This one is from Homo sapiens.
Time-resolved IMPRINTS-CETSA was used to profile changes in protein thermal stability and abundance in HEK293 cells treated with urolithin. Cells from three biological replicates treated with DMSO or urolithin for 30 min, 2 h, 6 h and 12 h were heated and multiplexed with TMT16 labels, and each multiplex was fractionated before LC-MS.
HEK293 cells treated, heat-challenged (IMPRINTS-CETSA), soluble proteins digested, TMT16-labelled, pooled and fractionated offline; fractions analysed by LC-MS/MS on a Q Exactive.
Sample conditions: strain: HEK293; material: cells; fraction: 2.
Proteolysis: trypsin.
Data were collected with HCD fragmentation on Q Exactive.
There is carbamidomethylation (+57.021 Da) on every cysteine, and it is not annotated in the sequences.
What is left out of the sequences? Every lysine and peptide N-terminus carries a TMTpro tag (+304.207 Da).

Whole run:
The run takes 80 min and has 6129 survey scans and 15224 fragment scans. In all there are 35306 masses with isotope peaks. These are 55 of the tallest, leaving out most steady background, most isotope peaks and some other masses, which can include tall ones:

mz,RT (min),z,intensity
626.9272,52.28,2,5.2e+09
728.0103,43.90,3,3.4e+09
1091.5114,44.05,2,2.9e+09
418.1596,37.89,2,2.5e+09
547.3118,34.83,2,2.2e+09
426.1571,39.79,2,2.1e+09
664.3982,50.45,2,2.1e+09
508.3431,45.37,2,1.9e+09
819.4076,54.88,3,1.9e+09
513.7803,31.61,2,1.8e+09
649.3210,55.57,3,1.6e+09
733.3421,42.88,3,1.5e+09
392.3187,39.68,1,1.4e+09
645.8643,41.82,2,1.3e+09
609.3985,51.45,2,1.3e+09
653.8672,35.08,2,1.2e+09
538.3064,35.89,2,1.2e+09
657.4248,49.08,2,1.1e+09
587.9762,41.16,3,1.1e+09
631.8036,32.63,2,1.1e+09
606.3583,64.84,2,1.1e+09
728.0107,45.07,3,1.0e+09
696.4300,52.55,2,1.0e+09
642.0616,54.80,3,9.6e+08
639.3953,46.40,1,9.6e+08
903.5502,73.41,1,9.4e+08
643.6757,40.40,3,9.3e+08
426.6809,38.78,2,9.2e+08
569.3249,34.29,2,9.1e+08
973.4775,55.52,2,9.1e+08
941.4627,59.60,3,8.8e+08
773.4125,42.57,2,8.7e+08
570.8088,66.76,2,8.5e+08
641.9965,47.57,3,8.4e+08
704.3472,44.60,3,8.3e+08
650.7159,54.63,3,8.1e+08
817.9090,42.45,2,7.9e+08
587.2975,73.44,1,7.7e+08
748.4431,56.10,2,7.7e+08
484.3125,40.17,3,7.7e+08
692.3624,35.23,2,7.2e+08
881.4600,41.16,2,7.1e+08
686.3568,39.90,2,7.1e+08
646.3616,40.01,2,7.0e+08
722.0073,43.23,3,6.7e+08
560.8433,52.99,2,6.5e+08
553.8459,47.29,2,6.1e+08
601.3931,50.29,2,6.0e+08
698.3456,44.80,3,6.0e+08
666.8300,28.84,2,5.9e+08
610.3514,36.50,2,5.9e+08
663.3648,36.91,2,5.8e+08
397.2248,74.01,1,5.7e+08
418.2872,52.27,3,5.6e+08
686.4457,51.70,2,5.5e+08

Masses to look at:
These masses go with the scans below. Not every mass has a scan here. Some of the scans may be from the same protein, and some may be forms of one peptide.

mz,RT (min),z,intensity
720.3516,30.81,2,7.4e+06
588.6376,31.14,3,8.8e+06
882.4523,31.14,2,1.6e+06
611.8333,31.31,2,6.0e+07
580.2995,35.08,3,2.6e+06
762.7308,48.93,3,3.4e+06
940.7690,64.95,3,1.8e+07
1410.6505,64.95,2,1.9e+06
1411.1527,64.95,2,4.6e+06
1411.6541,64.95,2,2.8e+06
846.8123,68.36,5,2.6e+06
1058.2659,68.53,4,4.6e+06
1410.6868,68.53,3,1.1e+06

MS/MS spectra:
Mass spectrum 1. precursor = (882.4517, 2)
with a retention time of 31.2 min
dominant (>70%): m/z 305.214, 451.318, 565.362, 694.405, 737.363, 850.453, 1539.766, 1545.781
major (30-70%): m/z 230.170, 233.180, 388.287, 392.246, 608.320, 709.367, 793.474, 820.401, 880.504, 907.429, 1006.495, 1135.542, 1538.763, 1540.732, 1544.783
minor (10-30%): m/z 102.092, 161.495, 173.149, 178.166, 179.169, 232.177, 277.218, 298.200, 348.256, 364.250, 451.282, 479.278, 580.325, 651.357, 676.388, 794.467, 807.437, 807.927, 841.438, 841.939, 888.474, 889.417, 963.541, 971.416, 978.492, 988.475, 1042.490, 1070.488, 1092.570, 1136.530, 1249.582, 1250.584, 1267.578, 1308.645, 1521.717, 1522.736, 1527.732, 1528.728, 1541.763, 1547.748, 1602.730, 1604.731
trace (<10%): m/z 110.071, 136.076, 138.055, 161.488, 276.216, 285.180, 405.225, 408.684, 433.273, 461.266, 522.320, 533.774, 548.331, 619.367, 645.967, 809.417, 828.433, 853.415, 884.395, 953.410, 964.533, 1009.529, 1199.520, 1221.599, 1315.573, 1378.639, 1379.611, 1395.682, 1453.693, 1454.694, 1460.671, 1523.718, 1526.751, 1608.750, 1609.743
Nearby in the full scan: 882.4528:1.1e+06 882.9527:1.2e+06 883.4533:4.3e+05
Matched peaks: 451.32 is y1 +K | 565.36 is y2 +N | 694.41 is y3 +E | 793.47 is y4 +V | 880.50 is y5 +S | 392.25 is b1 +S | 479.28 is b2 +S | 608.32 is b3 +E | 737.36 is b4 +E | 884.40 is b5 +M[+15.9949] | 1070.49 is b7 +SV | 548.33 is y2-NH3 | 676.39 is y3-H2O | 963.54 is y6-CH4SO | 1009.53 is y6-H2O | 461.27 is b2-H2O | 820.40 is b5-CH4SO | 907.43 is b6-CH4SO | 953.41 is b6-H2O | 1006.50 is b7-CH4SO | 1135.54 is b8-CH4SO | 1249.58 is b9-CH4SO | 364.25 is a1 | 451.28 is a2 | 580.33 is a3 | 709.37 is a4 | 850.45 is parent-CH4SO 2+ | 305.21 is whole tag | 1250.58 is b9-CH4SO iso1
Proposed sequence: SSEEM[+15.9949]SVENK
Match confidence: 99%

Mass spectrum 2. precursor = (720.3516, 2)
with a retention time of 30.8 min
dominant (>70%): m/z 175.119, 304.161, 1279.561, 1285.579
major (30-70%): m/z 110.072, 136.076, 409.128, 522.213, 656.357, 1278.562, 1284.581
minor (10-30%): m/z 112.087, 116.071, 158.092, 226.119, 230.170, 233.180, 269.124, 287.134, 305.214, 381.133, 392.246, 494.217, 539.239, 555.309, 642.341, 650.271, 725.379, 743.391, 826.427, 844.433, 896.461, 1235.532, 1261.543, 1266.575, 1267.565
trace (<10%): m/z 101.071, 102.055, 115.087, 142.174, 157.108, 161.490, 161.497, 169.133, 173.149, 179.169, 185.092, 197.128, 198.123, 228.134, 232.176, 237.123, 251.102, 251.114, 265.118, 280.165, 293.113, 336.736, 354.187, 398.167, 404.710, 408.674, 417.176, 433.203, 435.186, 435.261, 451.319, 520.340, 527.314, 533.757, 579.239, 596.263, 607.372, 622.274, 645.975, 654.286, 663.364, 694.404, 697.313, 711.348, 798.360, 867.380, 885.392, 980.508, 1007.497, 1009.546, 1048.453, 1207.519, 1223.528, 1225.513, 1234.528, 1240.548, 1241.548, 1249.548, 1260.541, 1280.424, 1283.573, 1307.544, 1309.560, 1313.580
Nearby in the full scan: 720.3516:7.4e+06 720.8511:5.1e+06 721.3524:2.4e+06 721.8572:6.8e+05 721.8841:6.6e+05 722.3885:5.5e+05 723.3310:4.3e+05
Matched peaks: 175.12 is y1 +R | 304.16 is y2 +E | 433.20 is y3 +E | 596.26 is y4 +Y | 697.31 is y5 +T | 798.36 is y6 +T | 885.39 is y7 +S | 1048.45 is y8 +Y | 392.25 is b1 +S | 555.31 is b2 +Y | 642.34 is b3 +S | 743.39 is b4 +T | 844.43 is b5 +T | 1007.50 is b6 +Y | 157.11 is y1-H2O | 158.09 is y1-NH3 | 287.13 is y2-NH3 | 579.24 is y4-NH3 | 867.38 is y7-H2O | 725.38 is b4-H2O | 826.43 is b5-H2O | 527.31 is a2 | 711.35 is parent-H2O 2+ | 102.06 is immonium E | 112.09 is immonium R-NH3 | 136.08 is immonium Y | 305.21 is whole tag
Proposed sequence: SYSTTYEER
Match confidence: 99%

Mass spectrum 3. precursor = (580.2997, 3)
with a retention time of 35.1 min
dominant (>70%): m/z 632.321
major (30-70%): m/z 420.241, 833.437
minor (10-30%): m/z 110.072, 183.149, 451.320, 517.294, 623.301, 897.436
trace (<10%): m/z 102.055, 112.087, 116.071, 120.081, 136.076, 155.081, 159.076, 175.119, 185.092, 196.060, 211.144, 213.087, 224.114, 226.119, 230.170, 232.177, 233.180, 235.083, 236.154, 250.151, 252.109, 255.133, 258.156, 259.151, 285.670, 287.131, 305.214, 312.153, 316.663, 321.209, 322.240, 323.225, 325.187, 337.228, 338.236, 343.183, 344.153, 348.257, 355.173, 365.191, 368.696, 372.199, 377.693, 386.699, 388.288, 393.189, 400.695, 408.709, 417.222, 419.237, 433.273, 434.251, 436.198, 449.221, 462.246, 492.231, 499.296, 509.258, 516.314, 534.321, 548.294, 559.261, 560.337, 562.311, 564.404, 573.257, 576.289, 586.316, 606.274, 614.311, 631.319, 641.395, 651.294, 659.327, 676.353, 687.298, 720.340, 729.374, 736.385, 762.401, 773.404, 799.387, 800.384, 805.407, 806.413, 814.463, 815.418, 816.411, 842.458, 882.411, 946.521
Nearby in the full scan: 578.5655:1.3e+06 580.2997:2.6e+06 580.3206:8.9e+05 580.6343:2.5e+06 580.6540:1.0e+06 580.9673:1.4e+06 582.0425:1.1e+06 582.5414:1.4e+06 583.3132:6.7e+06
Matched peaks: 175.12 is y1 +R | 436.20 is y3 +NM[+15.9949] | 573.26 is y4 +H | 287.13 is y4 2+ | 687.30 is y5 +N | 344.15 is y5 2+ | 800.38 is y6 +L | 400.70 is y6 2+ | 897.44 is y7 +P | 449.22 is y7 2+ | 420.24 is b1 +D | 517.29 is b2 +P | 632.32 is b3 +D | 729.37 is b4 +P | 842.46 is b5 +I | 258.16 is y2-CH4SO | 372.20 is y3-CH4SO | 509.26 is y4-CH4SO | 255.13 is y4-CH4SO 2+ | 623.30 is y5-CH4SO | 312.15 is y5-CH4SO 2+ | 736.39 is y6-CH4SO | 368.70 is y6-CH4SO 2+ | 833.44 is y7-CH4SO | 417.22 is y7-CH4SO 2+ | 946.52 is y8-CH4SO | 614.31 is b3-H2O | 814.46 is a5 | 325.19 is int. PLN | 365.19 is int. LNH | 462.25 is int. PLNH | 576.29 is int. PLNHN | 110.07 is immonium H | 112.09 is immonium R-NH3 | 305.21 is whole tag
Proposed sequence: DPDPIPLNHNM[+15.9949]R
Match confidence: 99%

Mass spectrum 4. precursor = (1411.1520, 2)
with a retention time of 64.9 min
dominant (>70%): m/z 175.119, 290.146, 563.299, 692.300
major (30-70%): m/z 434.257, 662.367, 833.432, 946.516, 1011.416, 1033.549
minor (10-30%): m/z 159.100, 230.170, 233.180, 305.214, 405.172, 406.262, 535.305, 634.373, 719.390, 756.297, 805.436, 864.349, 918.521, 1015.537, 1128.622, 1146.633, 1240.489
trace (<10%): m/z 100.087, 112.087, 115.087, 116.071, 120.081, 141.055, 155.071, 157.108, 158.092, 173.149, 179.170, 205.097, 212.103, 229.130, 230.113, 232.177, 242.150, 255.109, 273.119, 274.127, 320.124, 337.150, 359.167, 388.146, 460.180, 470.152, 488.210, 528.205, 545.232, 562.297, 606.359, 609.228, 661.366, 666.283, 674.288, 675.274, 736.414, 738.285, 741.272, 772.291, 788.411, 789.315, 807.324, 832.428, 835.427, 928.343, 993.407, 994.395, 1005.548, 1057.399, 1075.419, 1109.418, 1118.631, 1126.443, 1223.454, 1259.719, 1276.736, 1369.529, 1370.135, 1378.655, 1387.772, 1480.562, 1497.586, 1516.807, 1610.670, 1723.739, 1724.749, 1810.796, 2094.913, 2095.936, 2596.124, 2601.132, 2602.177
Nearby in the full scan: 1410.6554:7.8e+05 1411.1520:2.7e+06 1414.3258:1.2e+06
Matched peaks: 175.12 is y1 +R | 290.15 is y2 +D | 405.17 is y3 +D | 609.23 is y5 +GM[+15.9949] | 756.30 is y6 +F | 928.34 is y8 +GD | 1075.42 is y9 +F | 434.26 is b1 +E | 563.30 is b2 +E | 662.37 is b3 +V | 719.39 is b4 +G | 833.43 is b5 +N | 946.52 is b6 +I | 1033.55 is b7 +S | 1146.63 is b8 +I | 1259.72 is b9 +L | 1387.77 is b10 +Q | 1516.81 is b11 +E | 157.11 is y1-H2O | 158.09 is y1-NH3 | 273.12 is y2-NH3 | 388.15 is y3-NH3 | 488.21 is y4-CH4SO | 545.23 is y5-CH4SO | 692.30 is y6-CH4SO | 738.29 is y6-H2O | 807.32 is y7-CH4SO | 864.35 is y8-CH4SO | 1011.42 is y9-CH4SO | 1057.40 is y9-H2O | 1126.44 is y10-CH4SO | 1240.49 is y11-CH4SO | 1369.53 is y12-CH4SO | 1497.59 is y13-CH4SO | 772.29 is y13-H2O 2+ | 1610.67 is y14-CH4SO | 1810.80 is y16-CH4SO | 1015.54 is b7-H2O | 1128.62 is b8-H2O | 406.26 is a1 | 535.31 is a2 | 634.37 is a3 | 805.44 is a5 | 918.52 is a6 | 1005.55 is a7 | 1118.63 is a8 | 1378.66 is parent-CH4SO 2+ | 205.10 is int. FG | 242.15 is int. LQ | 320.12 is int. DFG | 112.09 is immonium R-NH3 | 120.08 is immonium F | 305.21 is whole tag
Proposed sequence: EEVGNISILQENDFGDFGM[+15.9949]DDR isolated at M+1
Match confidence: 99%

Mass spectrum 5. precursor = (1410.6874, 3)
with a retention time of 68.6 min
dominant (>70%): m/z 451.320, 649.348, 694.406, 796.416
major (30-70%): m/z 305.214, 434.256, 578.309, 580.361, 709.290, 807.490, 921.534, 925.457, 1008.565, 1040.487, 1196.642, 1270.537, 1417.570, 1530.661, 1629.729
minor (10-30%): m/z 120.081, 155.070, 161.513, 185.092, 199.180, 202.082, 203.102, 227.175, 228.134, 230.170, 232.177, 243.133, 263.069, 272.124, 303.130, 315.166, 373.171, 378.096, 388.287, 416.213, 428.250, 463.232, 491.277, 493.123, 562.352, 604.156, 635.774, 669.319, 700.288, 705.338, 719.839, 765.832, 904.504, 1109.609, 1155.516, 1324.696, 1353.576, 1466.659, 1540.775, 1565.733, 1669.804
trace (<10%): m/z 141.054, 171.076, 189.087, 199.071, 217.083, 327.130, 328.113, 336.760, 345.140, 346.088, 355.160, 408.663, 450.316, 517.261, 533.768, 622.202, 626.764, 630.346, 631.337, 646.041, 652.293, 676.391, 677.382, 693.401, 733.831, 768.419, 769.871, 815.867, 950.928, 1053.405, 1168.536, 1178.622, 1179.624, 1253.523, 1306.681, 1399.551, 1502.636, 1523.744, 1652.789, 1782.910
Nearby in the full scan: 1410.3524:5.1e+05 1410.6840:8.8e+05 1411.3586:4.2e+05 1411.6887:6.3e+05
Matched peaks: 451.32 is y1 +K | 580.36 is y2 +E | 694.41 is y3 +N | 807.49 is y4 +L | 921.53 is y5 +N | 1008.57 is y6 +S | 1109.61 is y7 +T | 1196.64 is y8 +S | 1324.70 is y9 +Q | 1540.78 is y11 +SE | 1669.80 is y12 +E | 1782.91 is y13 +L | 1652.79 is y27 2+ | 434.26 is b1 +E | 491.28 is b2 +G | 578.31 is b3 +S | 649.35 is b4 +A | 796.42 is b5 +F | 925.46 is b6 +E | 1040.49 is b7 +D | 1155.52 is b8 +D | 1270.54 is b9 +D | 1417.57 is b10 +M[+15.9949] | 1530.66 is b11 +L | 1629.73 is b12 +V | 562.35 is y2-H2O | 676.39 is y3-H2O | 677.38 is y3-NH3 | 904.50 is y5-NH3 | 1178.62 is y8-H2O | 1179.62 is y8-NH3 | 1306.68 is y9-H2O | 1523.74 is y11-NH3 | 631.34 is b4-H2O | 1353.58 is b10-CH4SO | 1399.55 is b10-H2O | 1466.66 is b11-CH4SO | 1565.73 is b12-CH4SO | 768.42 is a5 | 171.08 is int. ST-H2O | 185.09 is int. TT-H2O | 189.09 is int. ST | 199.07 is int. ES-H2O | 199.18 is int. LL-CO | 202.08 is int. SN | 203.10 is int. TT | 217.08 is int. ES | 227.18 is int. LL | 228.13 is int. NL | 243.13 is int. LE | 263.07 is int. DM[+15.9949] | 303.13 is int. TSN | 315.17 is int. SNL | 327.13 is int. SEQ-H2O | 345.14 is int. SEQ | 346.09 is int. DDD | 378.10 is int. DDM[+15.9949] | 416.21 is int. TSNL | 428.25 is int. SNLL | 493.12 is int. DDDM[+15.9949] | 120.08 is immonium F | 305.21 is whole tag
Proposed sequence: EGSAFEDDDM[+15.9949]LVSTTTSNLLLESEQSTSNLNEK isolated at M+1
Match confidence: 98%

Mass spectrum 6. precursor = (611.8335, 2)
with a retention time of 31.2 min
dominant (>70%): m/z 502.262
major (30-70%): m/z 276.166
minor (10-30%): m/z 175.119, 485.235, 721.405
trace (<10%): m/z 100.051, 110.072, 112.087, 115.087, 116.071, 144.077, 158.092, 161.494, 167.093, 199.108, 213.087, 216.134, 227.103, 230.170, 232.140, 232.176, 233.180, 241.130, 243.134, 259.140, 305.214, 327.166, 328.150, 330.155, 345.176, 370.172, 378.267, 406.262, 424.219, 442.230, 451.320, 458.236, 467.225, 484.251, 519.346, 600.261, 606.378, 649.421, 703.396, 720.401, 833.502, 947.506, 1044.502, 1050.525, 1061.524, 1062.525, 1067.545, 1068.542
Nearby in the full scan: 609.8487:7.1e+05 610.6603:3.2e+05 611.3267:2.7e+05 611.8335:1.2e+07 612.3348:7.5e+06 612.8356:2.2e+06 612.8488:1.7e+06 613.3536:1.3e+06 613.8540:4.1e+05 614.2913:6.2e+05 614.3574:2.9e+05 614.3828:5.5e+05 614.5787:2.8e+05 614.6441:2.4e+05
Matched peaks: 175.12 is y1 +R | 276.17 is y2 +T | 502.26 is y4 +PE | 406.26 is b1 +T | 519.35 is b2 +L | 606.38 is b3 +S | 721.41 is b4 +D | 947.51 is b6 +PE | 158.09 is y1-NH3 | 259.14 is y2-NH3 | 484.25 is y4-H2O | 485.24 is y4-NH3 | 600.26 is y5-NH3 | 703.40 is b4-H2O | 378.27 is a1 | 199.11 is int. PE-CO | 213.09 is int. DP | 227.10 is int. PE | 328.15 is int. PET | 112.09 is immonium R-NH3 | 305.21 is whole tag
Proposed sequence: TLSDPETR
Match confidence: 99%

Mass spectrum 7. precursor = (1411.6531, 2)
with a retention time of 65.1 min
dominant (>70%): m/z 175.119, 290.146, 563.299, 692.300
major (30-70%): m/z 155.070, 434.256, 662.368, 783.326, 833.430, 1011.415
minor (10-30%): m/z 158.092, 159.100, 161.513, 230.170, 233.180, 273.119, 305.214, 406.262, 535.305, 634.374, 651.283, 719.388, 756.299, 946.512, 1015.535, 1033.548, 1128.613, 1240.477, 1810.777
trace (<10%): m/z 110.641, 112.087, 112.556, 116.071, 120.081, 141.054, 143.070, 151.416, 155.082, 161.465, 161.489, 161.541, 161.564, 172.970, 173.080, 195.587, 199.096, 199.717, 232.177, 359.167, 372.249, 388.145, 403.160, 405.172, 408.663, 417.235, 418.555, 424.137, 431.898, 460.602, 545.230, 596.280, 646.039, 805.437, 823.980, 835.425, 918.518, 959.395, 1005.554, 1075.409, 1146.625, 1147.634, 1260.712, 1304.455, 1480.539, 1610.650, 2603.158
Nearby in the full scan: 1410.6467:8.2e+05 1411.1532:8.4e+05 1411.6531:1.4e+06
Matched peaks: 175.12 is y1 +R | 290.15 is y2 +D | 405.17 is y3 +D | 756.30 is y6 +FGM[+15.9949] | 1075.41 is y9 +FGD | 434.26 is b1 +E | 563.30 is b2 +E | 662.37 is b3 +V | 719.39 is b4 +G | 833.43 is b5 +N | 946.51 is b6 +I | 1033.55 is b7 +S | 1146.63 is b8 +I | 158.09 is y1-NH3 | 273.12 is y2-NH3 | 388.15 is y3-NH3 | 545.23 is y5-CH4SO | 692.30 is y6-CH4SO | 1011.42 is y9-CH4SO | 1240.48 is y11-CH4SO | 1810.78 is y16-CH4SO | 1015.54 is b7-H2O | 1128.61 is b8-H2O | 406.26 is a1 | 535.31 is a2 | 634.37 is a3 | 805.44 is a5 | 918.52 is a6 | 1005.55 is a7 | 112.09 is immonium R-NH3 | 120.08 is immonium F | 305.21 is whole tag | 1147.63 is b8 iso1
Proposed sequence: EEVGNISILQENDFGDFGM[+15.9949]DDR isolated at M+2
Match confidence: 99%

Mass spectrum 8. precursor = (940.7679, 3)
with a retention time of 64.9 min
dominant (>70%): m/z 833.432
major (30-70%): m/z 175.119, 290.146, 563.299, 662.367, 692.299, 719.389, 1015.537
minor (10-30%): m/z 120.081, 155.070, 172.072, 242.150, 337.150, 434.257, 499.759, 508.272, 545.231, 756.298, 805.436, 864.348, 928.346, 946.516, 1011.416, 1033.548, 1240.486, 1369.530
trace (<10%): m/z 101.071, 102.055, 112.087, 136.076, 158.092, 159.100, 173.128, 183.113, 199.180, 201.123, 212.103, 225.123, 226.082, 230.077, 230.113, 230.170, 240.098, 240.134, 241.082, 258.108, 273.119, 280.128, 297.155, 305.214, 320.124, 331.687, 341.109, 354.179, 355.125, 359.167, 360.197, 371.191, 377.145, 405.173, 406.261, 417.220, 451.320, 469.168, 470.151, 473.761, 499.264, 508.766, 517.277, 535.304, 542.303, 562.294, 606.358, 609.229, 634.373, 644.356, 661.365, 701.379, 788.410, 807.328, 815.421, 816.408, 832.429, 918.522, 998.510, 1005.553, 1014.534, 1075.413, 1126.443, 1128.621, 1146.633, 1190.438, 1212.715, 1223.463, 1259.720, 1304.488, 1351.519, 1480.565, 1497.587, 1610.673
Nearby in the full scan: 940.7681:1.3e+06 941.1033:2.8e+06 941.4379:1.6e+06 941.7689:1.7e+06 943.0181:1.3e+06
Matched peaks: 175.12 is y1 +R | 290.15 is y2 +D | 405.17 is y3 +D | 609.23 is y5 +GM[+15.9949] | 756.30 is y6 +F | 928.35 is y8 +GD | 1075.41 is y9 +F | 1190.44 is y10 +D | 1304.49 is y11 +N | 434.26 is b1 +E | 563.30 is b2 +E | 662.37 is b3 +V | 719.39 is b4 +G | 833.43 is b5 +N | 946.52 is b6 +I | 1033.55 is b7 +S | 1146.63 is b8 +I | 1259.72 is b9 +L | 158.09 is y1-NH3 | 273.12 is y2-NH3 | 545.23 is y5-CH4SO | 692.30 is y6-CH4SO | 807.33 is y7-CH4SO | 864.35 is y8-CH4SO | 1011.42 is y9-CH4SO | 1126.44 is y10-CH4SO | 1240.49 is y11-CH4SO | 1369.53 is y12-CH4SO | 1497.59 is y13-CH4SO | 1610.67 is y14-CH4SO | 644.36 is b3-H2O | 701.38 is b4-H2O | 815.42 is b5-H2O | 816.41 is b5-NH3 | 1015.54 is b7-H2O | 1128.62 is b8-H2O | 406.26 is a1 | 535.30 is a2 | 634.37 is a3 | 805.44 is a5 | 918.52 is a6 | 1005.55 is a7 | 172.07 is int. GN | 173.13 is int. IS-CO | 183.11 is int. IS-H2O | 201.12 is int. IS | 230.08 is int. ND | 230.11 is int. QE-CO | 240.10 is int. QE-H2O | 242.15 is int. LQ | 258.11 is int. QE | 320.12 is int. DFG | 371.19 is int. LQE | 377.15 is int. NDF | 101.07 is immonium Q | 102.06 is immonium E | 112.09 is immonium R-NH3 | 120.08 is immonium F | 305.21 is whole tag
Proposed sequence: EEVGNISILQENDFGDFGM[+15.9949]DDR
Match confidence: 99%

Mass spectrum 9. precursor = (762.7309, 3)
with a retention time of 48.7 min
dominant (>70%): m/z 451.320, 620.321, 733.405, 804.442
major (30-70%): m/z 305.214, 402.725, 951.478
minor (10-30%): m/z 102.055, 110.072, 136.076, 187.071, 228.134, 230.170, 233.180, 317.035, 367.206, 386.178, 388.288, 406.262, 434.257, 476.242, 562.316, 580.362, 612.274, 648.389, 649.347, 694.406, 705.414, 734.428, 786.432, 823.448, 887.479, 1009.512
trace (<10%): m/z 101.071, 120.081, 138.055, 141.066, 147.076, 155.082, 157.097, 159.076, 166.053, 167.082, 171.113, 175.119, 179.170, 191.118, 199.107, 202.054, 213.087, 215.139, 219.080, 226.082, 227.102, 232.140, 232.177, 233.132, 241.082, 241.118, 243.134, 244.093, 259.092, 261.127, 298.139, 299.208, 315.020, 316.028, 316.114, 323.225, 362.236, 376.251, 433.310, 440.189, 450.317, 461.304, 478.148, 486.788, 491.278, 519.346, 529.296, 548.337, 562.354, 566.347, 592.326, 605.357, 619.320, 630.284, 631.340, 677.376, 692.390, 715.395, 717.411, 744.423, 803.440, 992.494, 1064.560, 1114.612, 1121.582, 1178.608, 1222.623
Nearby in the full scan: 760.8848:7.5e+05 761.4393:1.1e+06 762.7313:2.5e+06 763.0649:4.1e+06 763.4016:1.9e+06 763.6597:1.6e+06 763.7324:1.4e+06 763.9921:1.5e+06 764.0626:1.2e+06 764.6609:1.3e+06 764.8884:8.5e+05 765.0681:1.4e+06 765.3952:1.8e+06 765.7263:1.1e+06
Matched peaks: 451.32 is y1 +K | 580.36 is y2 +E | 694.41 is y3 +N | 823.45 is y4 +E | 1009.51 is y6 +GE | 1222.62 is y9 +GGV | 434.26 is b1 +E | 491.28 is b2 +G | 620.32 is b3 +E | 733.41 is b4 +I | 804.44 is b5 +A | 951.48 is b6 +M[+15.9949] | 1064.56 is b7 +L | 1121.58 is b8 +G | 1178.61 is b9 +G | 433.31 is y1-H2O | 562.35 is y2-H2O | 677.38 is y3-NH3 | 992.49 is y6-NH3 | 715.40 is b4-H2O | 786.43 is b5-H2O | 887.48 is b6-CH4SO | 1114.61 is b9-CH4SO | 406.26 is a1 | 592.33 is a3 | 705.41 is a4 | 157.10 is int. GV | 159.08 is int. GE-CO | 171.11 is int. LG | 187.07 is int. GE | 215.14 is int. EI-CO | 219.08 is int. AM[+15.9949] | 226.08 is int. EN-H2O | 228.13 is int. LGG | 233.13 is int. M[+15.9949]L-CO | 241.08 is int. EE-H2O | 243.13 is int. EI | 244.09 is int. EN | 259.09 is int. EE | 261.13 is int. M[+15.9949]L | 316.11 is int. GEE | 102.06 is immonium E | 305.21 is whole tag
Proposed sequence: EGEIAM[+15.9949]LGGVGEENEK
Match confidence: 99%

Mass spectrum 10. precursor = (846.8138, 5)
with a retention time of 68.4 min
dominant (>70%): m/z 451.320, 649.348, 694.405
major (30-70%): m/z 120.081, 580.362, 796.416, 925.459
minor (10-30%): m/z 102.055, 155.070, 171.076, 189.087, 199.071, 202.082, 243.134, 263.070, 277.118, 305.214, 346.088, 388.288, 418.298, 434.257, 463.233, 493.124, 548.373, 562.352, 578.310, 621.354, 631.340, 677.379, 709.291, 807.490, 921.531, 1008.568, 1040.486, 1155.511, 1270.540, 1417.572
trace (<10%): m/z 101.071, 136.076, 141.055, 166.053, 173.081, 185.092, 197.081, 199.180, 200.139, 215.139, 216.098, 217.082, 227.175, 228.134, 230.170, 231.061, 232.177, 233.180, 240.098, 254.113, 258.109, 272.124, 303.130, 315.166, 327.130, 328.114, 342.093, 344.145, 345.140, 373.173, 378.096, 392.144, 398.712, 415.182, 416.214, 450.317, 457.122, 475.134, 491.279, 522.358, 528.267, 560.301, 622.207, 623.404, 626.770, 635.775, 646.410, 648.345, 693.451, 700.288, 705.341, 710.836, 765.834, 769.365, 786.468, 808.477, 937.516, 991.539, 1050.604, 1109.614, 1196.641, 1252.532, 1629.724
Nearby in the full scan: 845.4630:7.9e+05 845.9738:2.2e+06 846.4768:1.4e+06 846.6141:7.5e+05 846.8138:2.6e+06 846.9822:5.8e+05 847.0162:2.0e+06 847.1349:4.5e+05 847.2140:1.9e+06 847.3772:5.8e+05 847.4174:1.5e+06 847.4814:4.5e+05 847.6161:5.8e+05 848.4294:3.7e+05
Matched peaks: 451.32 is y1 +K | 580.36 is y2 +E | 694.41 is y3 +N | 807.49 is y4 +L | 921.53 is y5 +N | 1008.57 is y6 +S | 1109.61 is y7 +T | 1196.64 is y8 +S | 434.26 is b1 +E | 491.28 is b2 +G | 578.31 is b3 +S | 649.35 is b4 +A | 796.42 is b5 +F | 925.46 is b6 +E | 1040.49 is b7 +D | 1155.51 is b8 +D | 1270.54 is b9 +D | 1417.57 is b10 +M[+15.9949] | 1629.72 is b12 +LV | 562.35 is y2-H2O | 677.38 is y3-NH3 | 991.54 is y6-NH3 | 560.30 is b3-H2O | 631.34 is b4-H2O | 1252.53 is b9-H2O | 621.35 is a4 | 171.08 is int. ST-H2O | 189.09 is int. ST | 199.07 is int. ES-H2O | 199.18 is int. LL-CO | 200.14 is int. NL-CO | 202.08 is int. SN | 215.14 is int. LE-CO | 216.10 is int. QS | 217.08 is int. ES | 227.18 is int. LL | 228.13 is int. NL | 231.06 is int. DD | 240.10 is int. EQ-H2O | 243.13 is int. LE | 258.11 is int. EQ | 263.07 is int. DM[+15.9949] | 277.12 is int. FE | 303.13 is int. TSN | 315.17 is int. SNL | 327.13 is int. SEQ-H2O | 345.14 is int. SEQ | 346.09 is int. DDD | 378.10 is int. DDM[+15.9949] | 392.14 is int. FED | 416.21 is int. TSNL | 475.13 is int. EDDD | 493.12 is int. DDDM[+15.9949] | 101.07 is immonium Q | 102.06 is immonium E | 120.08 is immonium F | 305.21 is whole tag
Proposed sequence: EGSAFEDDDM[+15.9949]LVSTTTSNLLLESEQSTSNLNEK isolated at M+1
Match confidence: 95%

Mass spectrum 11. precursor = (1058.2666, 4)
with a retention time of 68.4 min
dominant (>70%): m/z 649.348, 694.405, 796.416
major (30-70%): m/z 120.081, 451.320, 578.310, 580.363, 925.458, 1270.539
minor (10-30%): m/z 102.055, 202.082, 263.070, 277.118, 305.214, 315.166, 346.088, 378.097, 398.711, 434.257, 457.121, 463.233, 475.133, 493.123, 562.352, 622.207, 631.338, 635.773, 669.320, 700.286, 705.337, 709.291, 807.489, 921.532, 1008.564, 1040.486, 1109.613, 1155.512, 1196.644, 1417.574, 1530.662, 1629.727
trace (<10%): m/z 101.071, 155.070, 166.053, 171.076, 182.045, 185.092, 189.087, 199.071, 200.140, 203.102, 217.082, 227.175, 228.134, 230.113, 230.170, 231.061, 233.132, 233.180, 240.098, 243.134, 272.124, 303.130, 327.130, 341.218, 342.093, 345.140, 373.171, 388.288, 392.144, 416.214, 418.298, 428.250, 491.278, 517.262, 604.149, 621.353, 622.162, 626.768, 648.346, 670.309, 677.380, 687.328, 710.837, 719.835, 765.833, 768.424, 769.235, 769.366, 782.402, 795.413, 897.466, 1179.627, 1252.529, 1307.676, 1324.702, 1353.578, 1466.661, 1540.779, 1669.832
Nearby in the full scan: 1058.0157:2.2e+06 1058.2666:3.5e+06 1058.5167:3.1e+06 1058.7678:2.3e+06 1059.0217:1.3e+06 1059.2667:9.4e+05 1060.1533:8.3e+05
Matched peaks: 451.32 is y1 +K | 580.36 is y2 +E | 694.41 is y3 +N | 807.49 is y4 +L | 921.53 is y5 +N | 1008.56 is y6 +S | 1109.61 is y7 +T | 1196.64 is y8 +S | 1324.70 is y9 +Q | 1540.78 is y11 +SE | 1669.83 is y12 +E | 434.26 is b1 +E | 491.28 is b2 +G | 578.31 is b3 +S | 649.35 is b4 +A | 796.42 is b5 +F | 925.46 is b6 +E | 1040.49 is b7 +D | 1155.51 is b8 +D | 1270.54 is b9 +D | 1417.57 is b10 +M[+15.9949] | 1530.66 is b11 +L | 1629.73 is b12 +V | 562.35 is y2-H2O | 677.38 is y3-NH3 | 1179.63 is y8-NH3 | 1307.68 is y9-NH3 | 631.34 is b4-H2O | 1252.53 is b9-H2O | 1353.58 is b10-CH4SO | 1466.66 is b11-CH4SO | 621.35 is a4 | 768.42 is a5 | 897.47 is a6 | 171.08 is int. ST-H2O | 185.09 is int. TT-H2O | 189.09 is int. ST | 199.07 is int. ES-H2O | 200.14 is int. NL-CO | 202.08 is int. SN | 203.10 is int. TT | 217.08 is int. ES | 227.18 is int. LL | 228.13 is int. NL | 231.06 is int. DD | 243.13 is int. LE | 263.07 is int. DM[+15.9949] | 277.12 is int. FE | 303.13 is int. TSN | 315.17 is int. SNL | 327.13 is int. SEQ-H2O | 341.22 is int. NLL | 345.14 is int. SEQ | 346.09 is int. DDD | 378.10 is int. DDM[+15.9949] | 392.14 is int. FED | 416.21 is int. TSNL | 428.25 is int. SNLL | 475.13 is int. EDDD | 493.12 is int. DDDM[+15.9949] | 101.07 is immonium Q | 102.06 is immonium E | 120.08 is immonium F | 305.21 is whole tag
Proposed sequence: EGSAFEDDDM[+15.9949]LVSTTTSNLLLESEQSTSNLNEK isolated at M+1
Match confidence: 98%

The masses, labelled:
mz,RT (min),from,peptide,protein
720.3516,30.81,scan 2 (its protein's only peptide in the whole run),SYSTTYEER,SLC1A5 (rests on one peptide)
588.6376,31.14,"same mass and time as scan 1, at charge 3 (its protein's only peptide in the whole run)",SSEEM[+15.9949]SVENK,PPP4R1 (rests on one peptide)
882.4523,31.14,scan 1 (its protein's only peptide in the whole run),SSEEM[+15.9949]SVENK,PPP4R1 (rests on one peptide)
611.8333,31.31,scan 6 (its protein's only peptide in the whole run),TLSDPETR,WDR1 (rests on one peptide)
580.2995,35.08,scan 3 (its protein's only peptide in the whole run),DPDPIPLNHNM[+15.9949]R,MED1 (rests on one peptide)
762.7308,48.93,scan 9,EGEIAM[+15.9949]LGGVGEENEK,CRLF3
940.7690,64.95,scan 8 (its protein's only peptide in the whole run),EEVGNISILQENDFGDFGM[+15.9949]DDR,RAD21 (rests on one peptide)
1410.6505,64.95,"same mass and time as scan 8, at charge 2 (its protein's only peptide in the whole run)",EEVGNISILQENDFGDFGM[+15.9949]DDR,RAD21 (rests on one peptide)
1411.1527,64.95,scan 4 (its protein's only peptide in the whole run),EEVGNISILQENDFGDFGM[+15.9949]DDR isolated at M+1,RAD21 (rests on one peptide)
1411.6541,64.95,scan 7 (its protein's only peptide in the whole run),EEVGNISILQENDFGDFGM[+15.9949]DDR isolated at M+2,RAD21 (rests on one peptide)
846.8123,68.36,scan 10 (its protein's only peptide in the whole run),EGSAFEDDDM[+15.9949]LVSTTTSNLLLESEQSTSNLNEK isolated at M+1,RAD21 (rests on one peptide)
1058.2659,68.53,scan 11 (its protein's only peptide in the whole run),EGSAFEDDDM[+15.9949]LVSTTTSNLLLESEQSTSNLNEK isolated at M+1,RAD21 (rests on one peptide)
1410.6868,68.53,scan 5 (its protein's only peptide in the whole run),EGSAFEDDDM[+15.9949]LVSTTTSNLLLESEQSTSNLNEK isolated at M+1,RAD21 (rests on one peptide)

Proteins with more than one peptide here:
- Scans 4, 5, 7, 8, 10 and 11: 2 peptides of Double-strand-break repair protein rad21 homolog (RAD21, O60216). These scans cover residues 147-168 and 173-205 of its 631 residues.